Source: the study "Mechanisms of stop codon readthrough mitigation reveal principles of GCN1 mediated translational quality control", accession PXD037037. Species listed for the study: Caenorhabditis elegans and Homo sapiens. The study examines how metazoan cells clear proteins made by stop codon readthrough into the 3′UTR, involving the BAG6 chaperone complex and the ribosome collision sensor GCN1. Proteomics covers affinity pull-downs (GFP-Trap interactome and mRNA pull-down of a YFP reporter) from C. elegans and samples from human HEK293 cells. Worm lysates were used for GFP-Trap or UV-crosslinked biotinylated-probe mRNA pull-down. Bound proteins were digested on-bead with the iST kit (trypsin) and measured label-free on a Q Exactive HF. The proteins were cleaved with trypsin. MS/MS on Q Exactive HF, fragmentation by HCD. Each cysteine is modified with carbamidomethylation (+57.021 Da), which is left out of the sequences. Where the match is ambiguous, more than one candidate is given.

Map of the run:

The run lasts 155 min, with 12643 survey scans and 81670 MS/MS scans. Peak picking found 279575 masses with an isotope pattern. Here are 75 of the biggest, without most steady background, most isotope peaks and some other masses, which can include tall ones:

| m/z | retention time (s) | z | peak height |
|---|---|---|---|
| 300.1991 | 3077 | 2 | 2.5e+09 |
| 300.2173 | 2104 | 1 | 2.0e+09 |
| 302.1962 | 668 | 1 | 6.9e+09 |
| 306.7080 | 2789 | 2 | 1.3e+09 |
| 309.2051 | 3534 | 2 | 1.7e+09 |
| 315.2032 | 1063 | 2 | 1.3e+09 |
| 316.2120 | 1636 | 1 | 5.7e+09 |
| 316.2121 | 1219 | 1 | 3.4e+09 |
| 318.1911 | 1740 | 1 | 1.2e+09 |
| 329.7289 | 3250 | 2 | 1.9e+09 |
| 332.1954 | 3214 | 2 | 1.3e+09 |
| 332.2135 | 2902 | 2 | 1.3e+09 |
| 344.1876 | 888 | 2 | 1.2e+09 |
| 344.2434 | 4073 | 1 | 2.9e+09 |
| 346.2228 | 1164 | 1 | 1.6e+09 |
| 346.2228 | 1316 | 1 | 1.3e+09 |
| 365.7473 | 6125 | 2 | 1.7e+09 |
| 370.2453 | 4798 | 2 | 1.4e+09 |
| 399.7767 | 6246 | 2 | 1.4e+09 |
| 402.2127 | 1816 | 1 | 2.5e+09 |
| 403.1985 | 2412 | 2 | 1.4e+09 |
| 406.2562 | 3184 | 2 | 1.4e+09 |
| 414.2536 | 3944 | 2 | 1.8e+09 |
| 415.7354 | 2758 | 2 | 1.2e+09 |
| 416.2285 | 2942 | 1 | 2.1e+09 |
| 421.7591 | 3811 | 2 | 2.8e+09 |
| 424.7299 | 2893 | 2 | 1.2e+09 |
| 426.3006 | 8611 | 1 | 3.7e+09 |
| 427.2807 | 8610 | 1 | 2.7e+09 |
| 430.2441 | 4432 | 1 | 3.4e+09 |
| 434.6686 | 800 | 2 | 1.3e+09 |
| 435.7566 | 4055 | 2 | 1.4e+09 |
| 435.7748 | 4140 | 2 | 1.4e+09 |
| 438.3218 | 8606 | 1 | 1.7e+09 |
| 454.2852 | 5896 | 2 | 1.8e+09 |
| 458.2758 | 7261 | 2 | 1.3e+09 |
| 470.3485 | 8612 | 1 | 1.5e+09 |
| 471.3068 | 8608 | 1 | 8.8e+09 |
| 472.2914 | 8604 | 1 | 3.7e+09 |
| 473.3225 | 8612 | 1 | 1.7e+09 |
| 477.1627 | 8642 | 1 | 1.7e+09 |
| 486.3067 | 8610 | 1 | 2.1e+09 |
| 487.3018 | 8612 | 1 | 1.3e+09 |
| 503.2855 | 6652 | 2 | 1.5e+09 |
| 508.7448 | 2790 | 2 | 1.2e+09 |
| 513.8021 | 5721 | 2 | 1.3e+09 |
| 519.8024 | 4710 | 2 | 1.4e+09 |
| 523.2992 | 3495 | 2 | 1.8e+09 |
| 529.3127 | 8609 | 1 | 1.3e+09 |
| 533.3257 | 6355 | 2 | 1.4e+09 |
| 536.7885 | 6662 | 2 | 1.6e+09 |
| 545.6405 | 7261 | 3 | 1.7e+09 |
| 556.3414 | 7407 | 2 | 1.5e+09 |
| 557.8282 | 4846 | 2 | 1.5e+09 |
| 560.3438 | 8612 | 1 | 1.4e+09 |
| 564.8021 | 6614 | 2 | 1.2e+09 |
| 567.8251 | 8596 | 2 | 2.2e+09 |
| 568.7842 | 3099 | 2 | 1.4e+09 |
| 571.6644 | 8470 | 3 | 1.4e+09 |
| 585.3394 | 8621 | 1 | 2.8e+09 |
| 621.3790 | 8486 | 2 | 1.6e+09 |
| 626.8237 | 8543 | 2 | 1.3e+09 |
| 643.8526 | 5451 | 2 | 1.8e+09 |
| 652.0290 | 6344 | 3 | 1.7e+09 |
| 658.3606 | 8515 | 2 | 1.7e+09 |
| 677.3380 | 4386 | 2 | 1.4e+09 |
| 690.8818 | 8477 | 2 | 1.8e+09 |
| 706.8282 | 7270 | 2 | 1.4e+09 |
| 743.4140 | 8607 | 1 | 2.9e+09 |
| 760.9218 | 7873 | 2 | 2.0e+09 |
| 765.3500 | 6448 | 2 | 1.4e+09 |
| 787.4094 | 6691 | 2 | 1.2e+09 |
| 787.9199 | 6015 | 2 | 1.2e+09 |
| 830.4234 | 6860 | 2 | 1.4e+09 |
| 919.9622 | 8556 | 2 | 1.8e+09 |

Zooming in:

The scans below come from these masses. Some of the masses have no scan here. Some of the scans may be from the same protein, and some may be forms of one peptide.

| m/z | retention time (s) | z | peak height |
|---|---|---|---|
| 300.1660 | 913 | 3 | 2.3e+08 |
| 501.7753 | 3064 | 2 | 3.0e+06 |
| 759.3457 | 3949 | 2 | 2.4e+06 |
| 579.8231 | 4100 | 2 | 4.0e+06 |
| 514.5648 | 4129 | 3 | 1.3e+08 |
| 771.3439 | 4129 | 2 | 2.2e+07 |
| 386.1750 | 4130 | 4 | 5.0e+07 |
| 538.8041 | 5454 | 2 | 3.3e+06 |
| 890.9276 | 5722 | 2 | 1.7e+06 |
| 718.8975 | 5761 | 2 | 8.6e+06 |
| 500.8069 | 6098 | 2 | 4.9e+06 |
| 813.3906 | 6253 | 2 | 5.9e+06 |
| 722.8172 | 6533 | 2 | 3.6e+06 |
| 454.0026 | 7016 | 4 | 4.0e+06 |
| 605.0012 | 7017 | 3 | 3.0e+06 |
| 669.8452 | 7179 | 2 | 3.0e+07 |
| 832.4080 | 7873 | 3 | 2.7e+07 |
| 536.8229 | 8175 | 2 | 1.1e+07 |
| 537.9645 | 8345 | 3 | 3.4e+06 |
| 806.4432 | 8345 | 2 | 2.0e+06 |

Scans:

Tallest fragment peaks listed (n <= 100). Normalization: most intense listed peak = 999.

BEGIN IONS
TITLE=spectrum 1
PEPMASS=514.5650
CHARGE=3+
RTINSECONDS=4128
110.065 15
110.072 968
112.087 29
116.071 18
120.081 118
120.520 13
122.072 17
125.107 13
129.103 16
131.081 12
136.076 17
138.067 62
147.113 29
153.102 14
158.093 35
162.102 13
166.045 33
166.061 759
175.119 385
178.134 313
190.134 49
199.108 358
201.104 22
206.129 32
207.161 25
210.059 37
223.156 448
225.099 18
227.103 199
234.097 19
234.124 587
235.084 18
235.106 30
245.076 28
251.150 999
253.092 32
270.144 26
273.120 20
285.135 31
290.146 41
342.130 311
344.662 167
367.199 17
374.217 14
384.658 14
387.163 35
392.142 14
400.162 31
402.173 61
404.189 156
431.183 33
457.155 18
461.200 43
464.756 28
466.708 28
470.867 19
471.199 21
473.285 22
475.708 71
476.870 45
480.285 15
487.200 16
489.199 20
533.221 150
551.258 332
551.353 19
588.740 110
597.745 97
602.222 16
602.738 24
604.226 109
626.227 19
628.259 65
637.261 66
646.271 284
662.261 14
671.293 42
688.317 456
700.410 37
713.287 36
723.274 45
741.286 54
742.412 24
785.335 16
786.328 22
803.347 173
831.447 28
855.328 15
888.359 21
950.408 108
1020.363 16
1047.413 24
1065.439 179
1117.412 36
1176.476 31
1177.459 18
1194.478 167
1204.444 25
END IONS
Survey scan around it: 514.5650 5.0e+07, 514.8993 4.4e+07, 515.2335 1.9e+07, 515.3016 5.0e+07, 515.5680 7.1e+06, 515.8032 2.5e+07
Fragment assignments: y1 175.119 | y2 290.146 | y3 404.189 | y4 551.258 | y5 688.317 | y5^2+ 344.662 | y6 803.347 | y6^2+ 402.173 | y7 950.408 | y7^2+ 475.708 | y8 1065.439 | y8^2+ 533.221 | y9 1194.478 | y9^2+ 597.745 | y10^2+ 646.271 | y10^3+ 431.183 | y11^3+ 476.870 | b2 251.150 | y1-NH3 158.093 | y2-NH3 273.120 | y3-NH3 387.163 | y5-NH3 671.293 | y6-H2O 785.335 | y7-H2O^2+ 466.708 | y9-H2O 1176.476 | y9-NH3 1177.459 | y9-H2O^2+ 588.740 | y10-H2O^2+ 637.261 | a2 223.156 | internal-PE-CO 199.108 | internal-DH-CO 225.099 | internal-PE 227.103 | internal-ED 245.076 | internal-DH 253.092 | internal-HF 285.135 | internal-PED 342.130 | internal-FDH 400.162 | internal-PEDF 489.199 | internal-PEDFD 604.226 | internal-PEDFDH 741.286 | H immonium 110.072 | R-NH3 immonium 112.087 | F immonium 120.081
Proposed peptide: LHPEDFDHFNDR
Certainty: 0.99
Also possible: none in contention

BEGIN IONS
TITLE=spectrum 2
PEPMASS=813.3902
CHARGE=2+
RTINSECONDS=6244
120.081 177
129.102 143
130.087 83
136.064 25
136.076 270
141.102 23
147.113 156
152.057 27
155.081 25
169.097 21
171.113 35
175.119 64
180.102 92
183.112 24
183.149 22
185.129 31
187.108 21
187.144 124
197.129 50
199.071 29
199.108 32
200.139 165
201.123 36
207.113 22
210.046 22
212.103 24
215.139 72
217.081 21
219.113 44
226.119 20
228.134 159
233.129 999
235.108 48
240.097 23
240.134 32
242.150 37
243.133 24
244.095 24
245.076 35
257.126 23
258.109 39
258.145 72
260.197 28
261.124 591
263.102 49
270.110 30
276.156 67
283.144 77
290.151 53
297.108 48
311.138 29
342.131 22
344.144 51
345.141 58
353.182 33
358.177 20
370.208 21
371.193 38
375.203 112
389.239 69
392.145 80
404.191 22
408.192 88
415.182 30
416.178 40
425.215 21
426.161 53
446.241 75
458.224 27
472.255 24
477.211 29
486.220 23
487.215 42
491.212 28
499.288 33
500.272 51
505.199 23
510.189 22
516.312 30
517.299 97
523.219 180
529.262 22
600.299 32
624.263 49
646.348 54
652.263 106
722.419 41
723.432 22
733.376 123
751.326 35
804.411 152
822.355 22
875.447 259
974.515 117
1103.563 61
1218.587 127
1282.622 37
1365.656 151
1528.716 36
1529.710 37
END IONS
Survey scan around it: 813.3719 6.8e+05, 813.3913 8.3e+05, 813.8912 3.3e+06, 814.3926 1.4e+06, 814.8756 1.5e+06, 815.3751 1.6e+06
Fragment assignments: y1 147.113 | y2 276.156 | y3 389.239 | y4 517.299 | y6 733.376 | y7 804.411 | y8 875.447 | y9 974.515 | y10 1103.563 | y11 1218.587 | y12 1365.656 | y13 1528.716 | b2 261.124 | b3 408.192 | b4 523.219 | b5 652.263 | b6 751.326 | y1-H2O 129.102 | y1-NH3 130.087 | y2-H2O 258.145 | y4-H2O 499.288 | y4-NH3 500.272 | a2 233.129 | a5 624.263 | internal-VA 171.113 | internal-SE-H2O 199.071 | internal-LE-CO 215.139 | internal-SE 217.081 | internal-FD-CO 235.108 | internal-EQ-H2O 240.097 | internal-QL 242.150 | internal-LE 243.133 | internal-DE 245.076 | internal-EQ 258.109 | internal-FD 263.102 | internal-YF-CO 283.144 | internal-YF 311.138 | internal-DEV 344.144 | internal-SEQ 345.141 | internal-EQL-H2O 353.182 | internal-EQL 371.193 | internal-FDE 392.145 | internal-DEVA 415.182 | internal-ASEQ 416.178 | internal-SEQL 458.224 | internal-FDEV 491.212 | F immonium 120.081 | Y immonium 136.076 | y13 isotope 1529.710
Proposed peptide: PYFDEVAASEQLEK
Certainty: 0.99
Also possible: none in contention

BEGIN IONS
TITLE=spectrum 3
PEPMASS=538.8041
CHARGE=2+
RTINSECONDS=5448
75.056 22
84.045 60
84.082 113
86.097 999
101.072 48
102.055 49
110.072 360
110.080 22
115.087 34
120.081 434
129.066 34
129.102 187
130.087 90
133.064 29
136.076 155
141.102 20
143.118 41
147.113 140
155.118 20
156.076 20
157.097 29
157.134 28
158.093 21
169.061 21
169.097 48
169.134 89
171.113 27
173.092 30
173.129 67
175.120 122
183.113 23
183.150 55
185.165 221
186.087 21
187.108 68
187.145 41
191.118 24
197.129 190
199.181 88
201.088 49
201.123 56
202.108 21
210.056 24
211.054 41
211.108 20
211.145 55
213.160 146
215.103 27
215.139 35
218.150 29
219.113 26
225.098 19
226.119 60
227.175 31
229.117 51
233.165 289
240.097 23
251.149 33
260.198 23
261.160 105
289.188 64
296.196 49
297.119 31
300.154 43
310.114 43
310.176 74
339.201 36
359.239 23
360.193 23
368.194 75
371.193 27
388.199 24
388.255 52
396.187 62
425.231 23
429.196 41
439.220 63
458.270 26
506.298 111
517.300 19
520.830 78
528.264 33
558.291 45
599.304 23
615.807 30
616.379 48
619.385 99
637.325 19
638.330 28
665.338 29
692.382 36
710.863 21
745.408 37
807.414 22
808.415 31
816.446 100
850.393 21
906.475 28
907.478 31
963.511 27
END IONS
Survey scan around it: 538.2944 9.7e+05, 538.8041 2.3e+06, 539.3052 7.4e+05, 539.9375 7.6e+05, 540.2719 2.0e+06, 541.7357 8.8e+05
Fragment assignments: y1 147.113 | y2 218.150 | y3 289.188 | y4 388.255 | y5 517.300 | y7 745.408 | y8 816.446 | y9 963.511 | b2 261.160 | y1-H2O 129.102 | y1-NH3 130.087 | y2-NH3 201.123 | a2 233.165 | internal-AEV 300.154 | internal-EVAA 371.193 | internal-AEVE 429.196 | E-H2O immonium 84.045 | K-NH3 immonium 84.082 | L/I immonium 86.097 | E immonium 102.055 | F immonium 120.081
Proposed peptide: LFAEVEVAAK
Certainty: 0.95
Also possible: none in contention

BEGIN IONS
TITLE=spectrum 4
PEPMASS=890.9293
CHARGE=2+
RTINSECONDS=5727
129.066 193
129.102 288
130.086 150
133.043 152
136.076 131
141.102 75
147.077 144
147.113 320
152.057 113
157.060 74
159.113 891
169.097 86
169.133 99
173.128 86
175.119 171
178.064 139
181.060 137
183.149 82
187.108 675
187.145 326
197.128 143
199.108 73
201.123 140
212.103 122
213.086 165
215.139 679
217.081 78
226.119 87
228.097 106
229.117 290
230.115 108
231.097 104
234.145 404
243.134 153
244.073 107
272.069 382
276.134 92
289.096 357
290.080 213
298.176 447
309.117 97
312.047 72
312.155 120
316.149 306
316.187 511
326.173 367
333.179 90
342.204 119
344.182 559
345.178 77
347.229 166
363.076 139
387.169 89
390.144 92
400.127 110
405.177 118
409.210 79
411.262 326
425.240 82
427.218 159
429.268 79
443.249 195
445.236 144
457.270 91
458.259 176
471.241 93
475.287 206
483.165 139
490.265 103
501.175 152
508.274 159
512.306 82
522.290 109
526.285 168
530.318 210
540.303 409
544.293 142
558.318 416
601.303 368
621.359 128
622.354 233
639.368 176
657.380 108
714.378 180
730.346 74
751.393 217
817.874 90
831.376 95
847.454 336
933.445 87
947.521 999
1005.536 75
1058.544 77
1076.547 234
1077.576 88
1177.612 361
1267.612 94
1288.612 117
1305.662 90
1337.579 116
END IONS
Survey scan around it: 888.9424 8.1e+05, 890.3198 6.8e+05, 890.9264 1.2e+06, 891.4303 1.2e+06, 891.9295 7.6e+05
Fragment assignments: y1 147.113 | y2 234.145 | y3 347.229 | y4 475.287 | y5 622.354 | y6 751.393 | y8 947.521 | y9 1076.547 | y10 1177.612 | y11 1305.662 | b2 187.108 | b3 316.149 | y1-H2O 129.102 | y1-NH3 130.086 | y4-H2O 457.270 | y4-NH3 458.259 | y9-H2O 1058.544 | b2-H2O 169.097 | a2 159.113 | internal-EPV 326.173 | internal-EFQ-H2O 387.169 | internal-CQT 390.144 | internal-EFQ 405.177 | internal-TEPV 427.218 | internal-PVEFQI 714.378 | C(cam) immonium 133.043
Proposed peptide: SVECQTEPVEFQISK
Certainty: 0.99
Also possible: none in contention

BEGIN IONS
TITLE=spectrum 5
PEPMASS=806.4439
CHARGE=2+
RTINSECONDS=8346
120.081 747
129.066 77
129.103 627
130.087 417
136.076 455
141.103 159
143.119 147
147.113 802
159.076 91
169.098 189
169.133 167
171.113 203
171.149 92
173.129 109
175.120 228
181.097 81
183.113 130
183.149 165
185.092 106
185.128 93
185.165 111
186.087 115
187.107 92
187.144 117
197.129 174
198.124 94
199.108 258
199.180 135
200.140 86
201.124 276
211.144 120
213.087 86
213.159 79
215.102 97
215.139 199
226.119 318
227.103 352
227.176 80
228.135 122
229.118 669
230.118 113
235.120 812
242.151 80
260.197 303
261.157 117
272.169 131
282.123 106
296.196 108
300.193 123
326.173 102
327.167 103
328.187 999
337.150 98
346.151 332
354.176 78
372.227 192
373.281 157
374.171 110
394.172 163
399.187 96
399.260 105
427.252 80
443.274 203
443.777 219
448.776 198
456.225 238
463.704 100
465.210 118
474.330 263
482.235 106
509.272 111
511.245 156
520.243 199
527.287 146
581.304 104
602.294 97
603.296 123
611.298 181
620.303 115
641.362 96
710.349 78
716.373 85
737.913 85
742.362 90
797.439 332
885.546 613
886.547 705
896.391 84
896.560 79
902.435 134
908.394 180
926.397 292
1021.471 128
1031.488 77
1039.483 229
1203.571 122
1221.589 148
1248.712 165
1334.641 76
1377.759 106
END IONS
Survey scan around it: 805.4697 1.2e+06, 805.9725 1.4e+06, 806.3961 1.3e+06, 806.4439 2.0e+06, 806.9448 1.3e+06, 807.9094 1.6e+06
Fragment assignments: y1 147.113 | y2 260.197 | y3 373.281 | y4 474.330 | y11 1248.712 | y12 1377.759 | y13^2+ 737.913 | b2 235.120 | b8 926.397 | b8^2+ 463.704 | b9 1039.483 | b9^2+ 520.243 | b11^2+ 620.303 | y1-H2O 129.103 | y1-NH3 130.087 | b3-H2O 346.151 | b8-H2O 908.394 | b9-H2O 1021.471 | b9-H2O^2+ 511.245 | b11-H2O 1221.589 | b11-H2O^2+ 611.298 | precursor-H2O^2+ 797.439 | internal-PEF 374.171 | F immonium 120.081
Proposed peptide: HPEFTEANLVTLLK
Certainty: 0.99
Also possible: none in contention

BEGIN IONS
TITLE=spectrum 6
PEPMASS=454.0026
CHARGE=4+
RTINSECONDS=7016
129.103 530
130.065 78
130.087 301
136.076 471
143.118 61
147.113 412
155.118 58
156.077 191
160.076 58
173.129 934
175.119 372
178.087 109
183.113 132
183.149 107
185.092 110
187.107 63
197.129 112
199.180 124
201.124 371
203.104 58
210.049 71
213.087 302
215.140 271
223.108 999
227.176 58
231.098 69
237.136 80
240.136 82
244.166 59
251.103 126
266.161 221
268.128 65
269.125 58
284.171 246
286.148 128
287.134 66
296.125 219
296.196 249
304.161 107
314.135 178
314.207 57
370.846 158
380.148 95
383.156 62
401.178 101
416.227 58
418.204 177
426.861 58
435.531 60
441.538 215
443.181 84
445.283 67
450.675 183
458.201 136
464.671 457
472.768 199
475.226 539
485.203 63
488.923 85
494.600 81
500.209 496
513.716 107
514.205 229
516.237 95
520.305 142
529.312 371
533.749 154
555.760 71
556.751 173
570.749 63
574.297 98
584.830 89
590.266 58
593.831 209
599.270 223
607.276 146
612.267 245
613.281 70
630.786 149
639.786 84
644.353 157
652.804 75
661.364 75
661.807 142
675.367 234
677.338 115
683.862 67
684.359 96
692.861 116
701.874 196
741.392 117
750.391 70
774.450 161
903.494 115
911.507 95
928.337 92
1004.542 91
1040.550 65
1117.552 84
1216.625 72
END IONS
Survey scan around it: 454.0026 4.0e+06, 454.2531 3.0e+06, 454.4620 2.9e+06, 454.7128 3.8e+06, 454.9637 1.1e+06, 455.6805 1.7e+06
Fragment assignments: y1 147.113 | y2 284.171 | y6^2+ 416.227 | y7^2+ 472.768 | y8^2+ 529.312 | y9^2+ 593.831 | y10^2+ 644.353 | y11^2+ 701.874 | y12^2+ 750.391 | b2 201.124 | b3 314.207 | y1-H2O 129.103 | y1-NH3 130.087 | y2-H2O 266.161 | y8-H2O^2+ 520.305 | y9-H2O^2+ 584.830 | y11-H2O^2+ 692.861 | y12-H2O^2+ 741.392 | b2-H2O 183.113 | b3-H2O 296.196 | a2 173.129 | internal-PDT-H2O 296.125 | internal-PDT 314.135 | Y immonium 136.076
Proposed peptide: LSIPDTEILRYEVHK
Certainty: 0.99
Also possible: none in contention

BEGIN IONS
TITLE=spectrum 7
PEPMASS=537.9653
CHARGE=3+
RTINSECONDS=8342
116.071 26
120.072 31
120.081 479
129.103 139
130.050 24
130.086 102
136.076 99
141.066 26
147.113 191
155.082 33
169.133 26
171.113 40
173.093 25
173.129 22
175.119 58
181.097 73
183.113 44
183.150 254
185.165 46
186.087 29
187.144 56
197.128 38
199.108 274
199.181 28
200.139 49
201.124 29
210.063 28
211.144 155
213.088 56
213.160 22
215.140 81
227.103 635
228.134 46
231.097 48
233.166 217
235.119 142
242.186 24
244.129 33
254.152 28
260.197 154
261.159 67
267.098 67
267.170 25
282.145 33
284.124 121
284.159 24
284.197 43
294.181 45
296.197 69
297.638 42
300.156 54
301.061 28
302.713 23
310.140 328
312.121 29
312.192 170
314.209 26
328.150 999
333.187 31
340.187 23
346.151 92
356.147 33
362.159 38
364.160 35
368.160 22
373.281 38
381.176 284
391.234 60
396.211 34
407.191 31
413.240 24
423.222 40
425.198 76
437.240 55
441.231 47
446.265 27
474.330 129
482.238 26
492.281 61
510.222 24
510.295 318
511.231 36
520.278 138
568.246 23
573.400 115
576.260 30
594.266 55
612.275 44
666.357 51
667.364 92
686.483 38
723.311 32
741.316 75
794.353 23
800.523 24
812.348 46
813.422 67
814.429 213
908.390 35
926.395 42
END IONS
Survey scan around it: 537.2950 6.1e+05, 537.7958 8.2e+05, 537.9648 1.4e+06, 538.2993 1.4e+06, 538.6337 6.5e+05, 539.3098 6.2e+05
Same neutral mass as scan 5, in a different charge state and at about the same time. The peaks in common include that scan's b2, b8, y1, y2, y3 and y4.
Fragment assignments: y1 147.113 | y2 260.197 | y3 373.281 | y3^2+ 187.144 | y4 474.330 | y5 573.400 | y6 686.483 | y7 800.523 | b2 235.119 | b3 364.160 | b4 511.231 | b5 612.275 | b6 741.316 | b7 812.348 | b8 926.395 | y1-H2O 129.103 | y1-NH3 130.086 | y2-H2O 242.186 | b3-H2O 346.151 | b5-H2O 594.266 | b5-H2O^2+ 297.638 | b6-H2O 723.311 | b6-H2O^2+ 362.159 | b7-H2O 794.353 | b8-H2O 908.390 | internal-LVT-H2O 296.197 | internal-LVT 314.209 | F immonium 120.081
Proposed peptide: HPEFTEANLVTLLK
Certainty: 0.99
Also possible: none in contention

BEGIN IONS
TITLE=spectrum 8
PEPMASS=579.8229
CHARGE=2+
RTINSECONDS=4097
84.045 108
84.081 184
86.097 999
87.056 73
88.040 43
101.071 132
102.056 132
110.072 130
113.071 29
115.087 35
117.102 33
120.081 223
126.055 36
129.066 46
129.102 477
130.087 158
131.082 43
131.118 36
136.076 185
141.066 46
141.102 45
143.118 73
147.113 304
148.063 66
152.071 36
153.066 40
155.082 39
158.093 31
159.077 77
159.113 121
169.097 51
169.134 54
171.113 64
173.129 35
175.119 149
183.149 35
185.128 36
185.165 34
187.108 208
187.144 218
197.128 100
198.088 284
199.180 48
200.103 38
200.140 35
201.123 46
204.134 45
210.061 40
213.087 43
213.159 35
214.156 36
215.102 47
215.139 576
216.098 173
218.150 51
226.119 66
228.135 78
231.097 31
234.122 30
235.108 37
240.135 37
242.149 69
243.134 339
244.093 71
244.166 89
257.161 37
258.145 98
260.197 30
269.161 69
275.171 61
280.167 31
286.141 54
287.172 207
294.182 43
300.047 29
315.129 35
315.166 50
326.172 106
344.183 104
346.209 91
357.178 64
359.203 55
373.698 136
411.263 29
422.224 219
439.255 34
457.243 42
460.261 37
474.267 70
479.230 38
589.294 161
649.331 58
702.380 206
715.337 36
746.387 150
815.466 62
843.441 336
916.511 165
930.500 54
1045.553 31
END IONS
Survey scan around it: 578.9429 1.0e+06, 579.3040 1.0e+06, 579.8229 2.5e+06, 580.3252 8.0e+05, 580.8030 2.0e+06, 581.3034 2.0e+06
Fragment assignments: y1 147.113 | y2 275.171 | y3 346.209 | y4 474.267 | y5 589.294 | y6 702.380 | y7 815.466 | y8 916.511 | y9 1045.553 | b2 243.134 | b3 344.183 | y1-H2O 129.102 | y1-NH3 130.087 | y2-H2O 257.161 | y2-NH3 258.145 | y4-NH3 457.243 | b3-H2O 326.172 | b4-H2O 439.255 | a2 215.139 | internal-DQA 315.129 | internal-IDQ 357.178 | E-H2O immonium 84.045 | K-NH3 immonium 84.081 | L/I immonium 86.097 | D immonium 88.040 | Q immonium 101.071 | E immonium 102.056
Proposed peptide: IETLIDQAQK
Certainty: 0.99
Also possible: none in contention

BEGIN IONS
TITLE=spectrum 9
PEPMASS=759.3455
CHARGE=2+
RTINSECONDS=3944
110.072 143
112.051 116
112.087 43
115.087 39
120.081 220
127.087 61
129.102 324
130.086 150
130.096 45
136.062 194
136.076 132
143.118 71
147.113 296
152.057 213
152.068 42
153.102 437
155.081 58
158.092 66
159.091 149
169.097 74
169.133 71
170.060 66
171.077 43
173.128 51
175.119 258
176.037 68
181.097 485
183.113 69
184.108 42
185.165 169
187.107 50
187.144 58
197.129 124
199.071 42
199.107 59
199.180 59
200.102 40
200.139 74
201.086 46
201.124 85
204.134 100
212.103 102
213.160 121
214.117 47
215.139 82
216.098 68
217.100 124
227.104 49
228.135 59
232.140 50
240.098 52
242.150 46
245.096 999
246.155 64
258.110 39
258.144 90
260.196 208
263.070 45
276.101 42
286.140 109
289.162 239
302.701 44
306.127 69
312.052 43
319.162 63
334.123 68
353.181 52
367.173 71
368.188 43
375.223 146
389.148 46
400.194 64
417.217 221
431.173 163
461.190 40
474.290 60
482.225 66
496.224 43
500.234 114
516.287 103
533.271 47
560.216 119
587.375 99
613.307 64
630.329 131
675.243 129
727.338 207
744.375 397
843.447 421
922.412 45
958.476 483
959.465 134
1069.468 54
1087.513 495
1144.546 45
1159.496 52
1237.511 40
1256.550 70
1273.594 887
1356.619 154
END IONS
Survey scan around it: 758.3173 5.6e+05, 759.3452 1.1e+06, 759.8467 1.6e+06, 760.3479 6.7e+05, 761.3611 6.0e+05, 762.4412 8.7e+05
Fragment assignments: y1 175.119 | y2 232.140 | y3 289.162 | y4 417.217 | y5 516.287 | y6 630.329 | y7 744.375 | y8 843.447 | y9 958.476 | y10 1087.513 | y11 1273.594 | b2 245.096 | b3 431.173 | b4 560.216 | b5 675.243 | y1-NH3 158.092 | y4-NH3 400.194 | y6-NH3 613.307 | y7-NH3 727.338 | y11-NH3 1256.550 | y12-CH4SO 1356.619 | b2-CH4SO 181.097 | a2 217.100 | internal-VQ-CO 200.139 | internal-VN 214.117 | internal-VQ 228.135 | internal-M[Oxidation]W-CO 306.127 | internal-M[Oxidation]W 334.123 | R-NH3 immonium 112.087 | W immonium 159.091
Proposed peptide: PM[Oxidation]WEDVNNVQGGR
Certainty: 0.85
Also possible: P[Oxidation]MWEDVNNVQGGR (0.15)
The peaks do not settle the modification site.

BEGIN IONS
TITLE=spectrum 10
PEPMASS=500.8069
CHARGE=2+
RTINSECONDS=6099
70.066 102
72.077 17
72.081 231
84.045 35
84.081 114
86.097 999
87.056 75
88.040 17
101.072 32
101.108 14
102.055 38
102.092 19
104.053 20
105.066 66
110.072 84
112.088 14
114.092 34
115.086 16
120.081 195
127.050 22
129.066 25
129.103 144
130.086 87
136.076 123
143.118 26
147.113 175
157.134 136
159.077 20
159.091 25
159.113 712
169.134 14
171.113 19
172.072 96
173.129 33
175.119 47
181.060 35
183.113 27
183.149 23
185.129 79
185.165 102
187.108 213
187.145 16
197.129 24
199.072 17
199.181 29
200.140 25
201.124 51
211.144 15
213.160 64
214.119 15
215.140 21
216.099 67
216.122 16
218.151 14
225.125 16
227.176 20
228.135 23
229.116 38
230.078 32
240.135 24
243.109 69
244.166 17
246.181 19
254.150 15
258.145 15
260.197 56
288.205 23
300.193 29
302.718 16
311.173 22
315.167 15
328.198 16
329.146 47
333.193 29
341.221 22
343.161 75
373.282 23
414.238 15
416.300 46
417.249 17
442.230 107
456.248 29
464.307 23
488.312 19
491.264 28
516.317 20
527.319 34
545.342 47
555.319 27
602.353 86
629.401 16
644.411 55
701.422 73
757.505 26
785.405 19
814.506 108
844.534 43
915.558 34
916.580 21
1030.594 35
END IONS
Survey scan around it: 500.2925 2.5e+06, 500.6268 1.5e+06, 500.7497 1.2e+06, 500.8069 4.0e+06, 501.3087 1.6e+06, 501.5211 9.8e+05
Fragment assignments: y1 147.113 | y2 260.197 | y3 373.282 | y4 488.312 | y5 602.353 | y6 701.422 | y7 814.506 | b2 187.108 | b3 300.193 | y1-H2O 129.103 | y1-NH3 130.086 | a2 159.113 | internal-VL-CO 185.165 | internal-II-CO 199.181 | internal-VL 213.160 | internal-VN 214.119 | internal-II 227.176 | internal-ND 230.078 | internal-VND 329.146 | internal-NDI 343.161 | internal-LVND 442.230 | internal-NDII 456.248 | V immonium 72.081 | K-NH3 immonium 84.081 | L/I immonium 86.097 | N immonium 87.056 | D immonium 88.040 | K immonium 101.108
Proposed peptide: SVLVNDIIK
Certainty: 0.99
Also possible: none in contention

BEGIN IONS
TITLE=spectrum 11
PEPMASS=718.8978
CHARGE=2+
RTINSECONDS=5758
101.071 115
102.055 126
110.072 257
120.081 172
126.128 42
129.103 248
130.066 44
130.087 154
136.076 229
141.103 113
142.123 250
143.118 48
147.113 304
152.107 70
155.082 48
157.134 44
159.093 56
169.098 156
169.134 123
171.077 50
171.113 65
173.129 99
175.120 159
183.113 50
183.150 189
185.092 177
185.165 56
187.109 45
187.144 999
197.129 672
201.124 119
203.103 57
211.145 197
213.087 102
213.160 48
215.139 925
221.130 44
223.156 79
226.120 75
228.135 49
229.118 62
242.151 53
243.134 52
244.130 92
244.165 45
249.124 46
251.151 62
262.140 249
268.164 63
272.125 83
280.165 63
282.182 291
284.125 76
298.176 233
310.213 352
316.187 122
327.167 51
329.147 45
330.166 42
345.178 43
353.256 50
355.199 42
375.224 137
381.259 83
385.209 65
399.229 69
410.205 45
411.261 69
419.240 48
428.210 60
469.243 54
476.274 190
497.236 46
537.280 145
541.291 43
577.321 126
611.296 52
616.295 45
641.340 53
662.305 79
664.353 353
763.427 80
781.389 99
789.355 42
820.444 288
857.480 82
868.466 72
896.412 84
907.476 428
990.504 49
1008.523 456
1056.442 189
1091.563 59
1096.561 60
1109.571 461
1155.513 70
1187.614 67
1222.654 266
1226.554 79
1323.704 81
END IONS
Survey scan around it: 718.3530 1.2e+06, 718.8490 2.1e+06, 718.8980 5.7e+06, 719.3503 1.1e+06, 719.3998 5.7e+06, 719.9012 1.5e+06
Fragment assignments: y1 147.113 | y2 262.140 | y3 375.224 | y4 476.274 | y5 577.321 | y6 664.353 | y7 763.427 | y8 820.444 | y9 907.476 | y10 1008.523 | y11 1109.571 | y12 1222.654 | y13 1323.704 | b2 215.139 | y1-H2O 129.103 | y1-NH3 130.087 | y2-H2O 244.130 | y10-H2O 990.504 | y11-H2O 1091.563 | b2-H2O 197.129 | b3-H2O 310.213 | b4-H2O 411.261 | a2 187.144 | internal-VS-H2O 169.098 | internal-TT-H2O 185.092 | internal-VS 187.109 | internal-LD-CO 201.124 | internal-TT 203.103 | internal-LD 229.118 | internal-TLT-H2O 298.176 | internal-TLT 316.187 | internal-TLD 330.166 | internal-TSGV 345.178
Proposed peptide: ITLTTSGVSTTLDK
Certainty: 0.99
Also possible: none in contention

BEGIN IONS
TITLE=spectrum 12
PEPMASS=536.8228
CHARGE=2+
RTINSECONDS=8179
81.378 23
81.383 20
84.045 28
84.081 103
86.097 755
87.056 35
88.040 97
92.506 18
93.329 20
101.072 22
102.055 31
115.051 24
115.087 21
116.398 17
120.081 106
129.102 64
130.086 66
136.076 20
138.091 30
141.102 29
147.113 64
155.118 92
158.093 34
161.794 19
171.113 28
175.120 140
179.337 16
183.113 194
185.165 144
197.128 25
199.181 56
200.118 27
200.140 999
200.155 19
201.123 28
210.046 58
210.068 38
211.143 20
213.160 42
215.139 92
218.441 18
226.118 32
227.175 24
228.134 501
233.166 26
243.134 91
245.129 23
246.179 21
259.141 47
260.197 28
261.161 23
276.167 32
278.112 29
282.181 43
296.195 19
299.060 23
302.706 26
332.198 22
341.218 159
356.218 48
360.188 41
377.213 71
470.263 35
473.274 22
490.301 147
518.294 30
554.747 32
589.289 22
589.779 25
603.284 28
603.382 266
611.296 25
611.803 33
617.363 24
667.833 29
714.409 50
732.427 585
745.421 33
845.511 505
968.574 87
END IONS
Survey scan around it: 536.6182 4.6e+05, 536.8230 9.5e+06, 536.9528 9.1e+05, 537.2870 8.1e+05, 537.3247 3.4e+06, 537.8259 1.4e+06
Fragment assignments: y1 175.120 | y2 276.167 | y3 377.213 | y4 490.301 | y5 603.382 | y6 732.427 | y7 845.511 | b2 228.134 | b3 341.218 | b4 470.263 | y1-NH3 158.093 | y2-NH3 259.141 | y3-NH3 360.188 | y4-NH3 473.274 | y6-H2O 714.409 | a1 87.056 | a2 200.140 | internal-LT-H2O 197.128 | internal-LI-CO 199.181 | internal-LT 215.139 | internal-LI 227.175 | internal-IE 243.134 | internal-LIE 356.218 | E-H2O immonium 84.045 | L/I immonium 86.097 | E immonium 102.055
Proposed peptide: NLIEILTTR
Certainty: 0.99
Also possible: none in contention

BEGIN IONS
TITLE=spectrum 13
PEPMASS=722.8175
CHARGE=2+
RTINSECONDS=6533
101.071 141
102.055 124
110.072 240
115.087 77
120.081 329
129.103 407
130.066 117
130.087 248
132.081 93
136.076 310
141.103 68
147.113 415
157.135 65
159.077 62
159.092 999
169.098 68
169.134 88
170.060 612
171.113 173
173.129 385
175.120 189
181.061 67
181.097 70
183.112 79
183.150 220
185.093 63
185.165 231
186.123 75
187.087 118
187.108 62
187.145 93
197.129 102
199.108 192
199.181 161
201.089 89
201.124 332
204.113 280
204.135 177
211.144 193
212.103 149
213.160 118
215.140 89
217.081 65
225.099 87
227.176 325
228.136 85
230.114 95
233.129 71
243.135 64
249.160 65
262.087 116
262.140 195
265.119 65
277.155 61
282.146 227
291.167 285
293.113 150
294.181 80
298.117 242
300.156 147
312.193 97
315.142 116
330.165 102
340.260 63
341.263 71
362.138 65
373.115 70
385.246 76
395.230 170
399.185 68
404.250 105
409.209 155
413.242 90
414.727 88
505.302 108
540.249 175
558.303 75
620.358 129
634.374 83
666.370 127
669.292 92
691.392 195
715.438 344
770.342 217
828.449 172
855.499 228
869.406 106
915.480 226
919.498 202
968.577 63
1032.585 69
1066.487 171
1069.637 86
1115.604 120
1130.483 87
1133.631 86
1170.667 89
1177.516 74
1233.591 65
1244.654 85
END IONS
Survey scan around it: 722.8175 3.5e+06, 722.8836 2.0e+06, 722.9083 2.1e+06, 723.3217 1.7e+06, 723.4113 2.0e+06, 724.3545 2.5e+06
Fragment assignments: y1 147.113 | y2 262.140 | y3 409.209 | y4 540.249 | y5 669.292 | y6 770.342 | y7 869.406 | y9 1130.483 | b2 315.142 | y1-H2O 129.103 | y1-NH3 130.087 | y9-CH4SO 1066.487 | b2-NH3 298.117 | internal-VTE 330.165 | internal-TEM 362.138 | Q immonium 101.071 | E immonium 102.055 | F immonium 120.081 | W immonium 159.092
Proposed peptide: WQNM[Oxidation]VTEMFDK
Certainty: 0.99
Also possible: none in contention
Probably co-isolated: IPTTIGM[Oxidation]PLTISGK, charge 2, m/z 722.91; its peaks: y2 204.135 | b2 211.144 | y3 291.167 | b3 312.193 | y4 404.250 | b4 413.242 | y5 505.302 | y7 715.438 | y9 919.498 | y11 1133.631

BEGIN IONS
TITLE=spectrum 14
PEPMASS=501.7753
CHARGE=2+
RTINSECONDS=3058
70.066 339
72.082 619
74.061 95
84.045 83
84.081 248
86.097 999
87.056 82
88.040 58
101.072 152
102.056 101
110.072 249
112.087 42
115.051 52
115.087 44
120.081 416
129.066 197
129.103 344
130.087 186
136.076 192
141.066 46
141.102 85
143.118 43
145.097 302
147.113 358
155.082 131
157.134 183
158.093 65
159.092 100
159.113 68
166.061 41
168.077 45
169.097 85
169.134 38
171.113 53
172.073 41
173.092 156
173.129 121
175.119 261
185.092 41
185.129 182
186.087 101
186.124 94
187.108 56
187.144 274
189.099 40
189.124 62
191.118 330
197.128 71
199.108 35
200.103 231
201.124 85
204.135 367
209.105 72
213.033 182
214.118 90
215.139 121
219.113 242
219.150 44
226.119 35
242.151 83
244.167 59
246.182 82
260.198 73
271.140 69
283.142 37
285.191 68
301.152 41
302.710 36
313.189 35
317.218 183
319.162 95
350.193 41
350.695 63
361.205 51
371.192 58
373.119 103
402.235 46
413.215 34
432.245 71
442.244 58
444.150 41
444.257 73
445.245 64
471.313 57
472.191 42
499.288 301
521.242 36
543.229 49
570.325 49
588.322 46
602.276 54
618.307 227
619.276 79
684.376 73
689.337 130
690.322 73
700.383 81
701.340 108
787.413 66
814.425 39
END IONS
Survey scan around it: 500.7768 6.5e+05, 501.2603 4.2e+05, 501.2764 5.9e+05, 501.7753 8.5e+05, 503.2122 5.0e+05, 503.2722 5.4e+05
Fragment assignments: nothing assigned
Proposed peptide: no confident match

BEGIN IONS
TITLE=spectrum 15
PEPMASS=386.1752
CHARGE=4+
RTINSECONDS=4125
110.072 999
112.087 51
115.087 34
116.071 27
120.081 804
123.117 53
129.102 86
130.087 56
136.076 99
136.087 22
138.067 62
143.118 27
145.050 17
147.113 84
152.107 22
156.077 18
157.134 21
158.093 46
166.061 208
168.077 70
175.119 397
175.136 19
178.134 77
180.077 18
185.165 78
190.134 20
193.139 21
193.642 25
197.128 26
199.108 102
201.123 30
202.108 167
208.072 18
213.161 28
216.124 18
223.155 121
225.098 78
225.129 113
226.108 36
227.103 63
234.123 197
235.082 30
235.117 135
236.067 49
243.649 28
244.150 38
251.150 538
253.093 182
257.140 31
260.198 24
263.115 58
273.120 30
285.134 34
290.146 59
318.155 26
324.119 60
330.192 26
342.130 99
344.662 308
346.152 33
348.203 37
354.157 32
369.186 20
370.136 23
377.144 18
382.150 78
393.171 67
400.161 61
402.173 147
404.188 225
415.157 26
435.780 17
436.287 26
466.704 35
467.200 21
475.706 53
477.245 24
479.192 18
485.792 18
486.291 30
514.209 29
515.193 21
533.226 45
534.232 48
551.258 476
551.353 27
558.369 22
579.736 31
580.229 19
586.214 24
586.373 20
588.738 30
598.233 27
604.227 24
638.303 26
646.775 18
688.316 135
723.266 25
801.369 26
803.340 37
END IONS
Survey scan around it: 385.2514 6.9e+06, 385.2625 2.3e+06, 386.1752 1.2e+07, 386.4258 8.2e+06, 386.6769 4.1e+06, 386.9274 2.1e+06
Same neutral mass as scan 1, in a different charge state and at about the same time. The peaks in common include that scan's y3, y4, y5, y5^2+, y6, y6^2+, y7^2+ and y8^2+.
Fragment assignments: y1 175.119 | y2 290.146 | y3 404.188 | y4 551.258 | y5 688.316 | y5^2+ 344.662 | y6 803.340 | y6^2+ 402.173 | y7^2+ 475.706 | y8^2+ 533.226 | b2 251.150 | b3 348.203 | b4 477.245 | y1-NH3 158.093 | y2-NH3 273.120 | y4-NH3 534.232 | y6-H2O^2+ 393.171 | y7-H2O^2+ 466.704 | y7-NH3^2+ 467.200 | y9-H2O^2+ 588.738 | b3-H2O 330.192 | a2 223.155 | internal-PE-CO 199.108 | internal-DH-CO 225.098 | internal-PE 227.103 | internal-HP 235.117 | internal-DH 253.093 | internal-HF-CO 257.140 | internal-HF 285.134 | internal-PED-H2O 324.119 | internal-PED 342.130 | internal-FND 377.144 | internal-FDH 400.161 | internal-HPED 479.192 | internal-PEDFD 604.227 | H immonium 110.072 | R-NH3 immonium 112.087 | F immonium 120.081
Proposed peptide: LHPEDFDHFNDR
Certainty: 0.99
Also possible: none in contention

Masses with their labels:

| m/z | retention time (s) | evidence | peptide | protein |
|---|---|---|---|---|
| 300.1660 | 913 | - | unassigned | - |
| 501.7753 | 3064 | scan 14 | unassigned | - |
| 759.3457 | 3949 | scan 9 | PM[Oxidation]WEDVNNVQGGR (site uncertain) | ife-3 |
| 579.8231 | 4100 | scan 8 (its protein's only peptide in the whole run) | IETLIDQAQK | natc-1 (rests on one peptide) |
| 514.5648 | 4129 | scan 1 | LHPEDFDHFNDR | nduc-2 |
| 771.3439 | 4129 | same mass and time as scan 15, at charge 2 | LHPEDFDHFNDR | nduc-2 |
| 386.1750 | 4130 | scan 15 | LHPEDFDHFNDR | nduc-2 |
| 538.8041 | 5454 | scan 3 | LFAEVEVAAK | B0272.3 |
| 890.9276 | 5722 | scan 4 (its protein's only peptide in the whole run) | SVECQTEPVEFQISK | sao-1 (rests on one peptide) |
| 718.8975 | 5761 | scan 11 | ITLTTSGVSTTLDK | hpo-6 |
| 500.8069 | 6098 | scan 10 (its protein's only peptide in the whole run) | SVLVNDIIK | ppt-1 (rests on one peptide) |
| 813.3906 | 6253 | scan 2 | PYFDEVAASEQLEK | nex-3 |
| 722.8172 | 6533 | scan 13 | WQNM[Oxidation]VTEMFDK | msa-1 |
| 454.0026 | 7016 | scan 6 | LSIPDTEILRYEVHK | ife-3 |
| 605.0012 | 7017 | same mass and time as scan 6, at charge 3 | LSIPDTEILRYEVHK | ife-3 |
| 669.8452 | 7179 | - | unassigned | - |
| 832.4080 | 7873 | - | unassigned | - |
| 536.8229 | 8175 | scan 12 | NLIEILTTR | nex-3 |
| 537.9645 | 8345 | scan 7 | HPEFTEANLVTLLK | drp-1 |
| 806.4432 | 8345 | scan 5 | HPEFTEANLVTLLK | drp-1 |

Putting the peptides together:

- Scans 2 and 12: 2 peptides of Annexin (nex-3, Q27473). These scans cover residues 10-23 and 104-112 of its 317 residues.
- Scans 6 and 9: 2 peptides of Eukaryotic translation initiation factor 4E-3 (ife-3, O61955). These scans cover residues 95-107 and 185-199 of its 251 residues.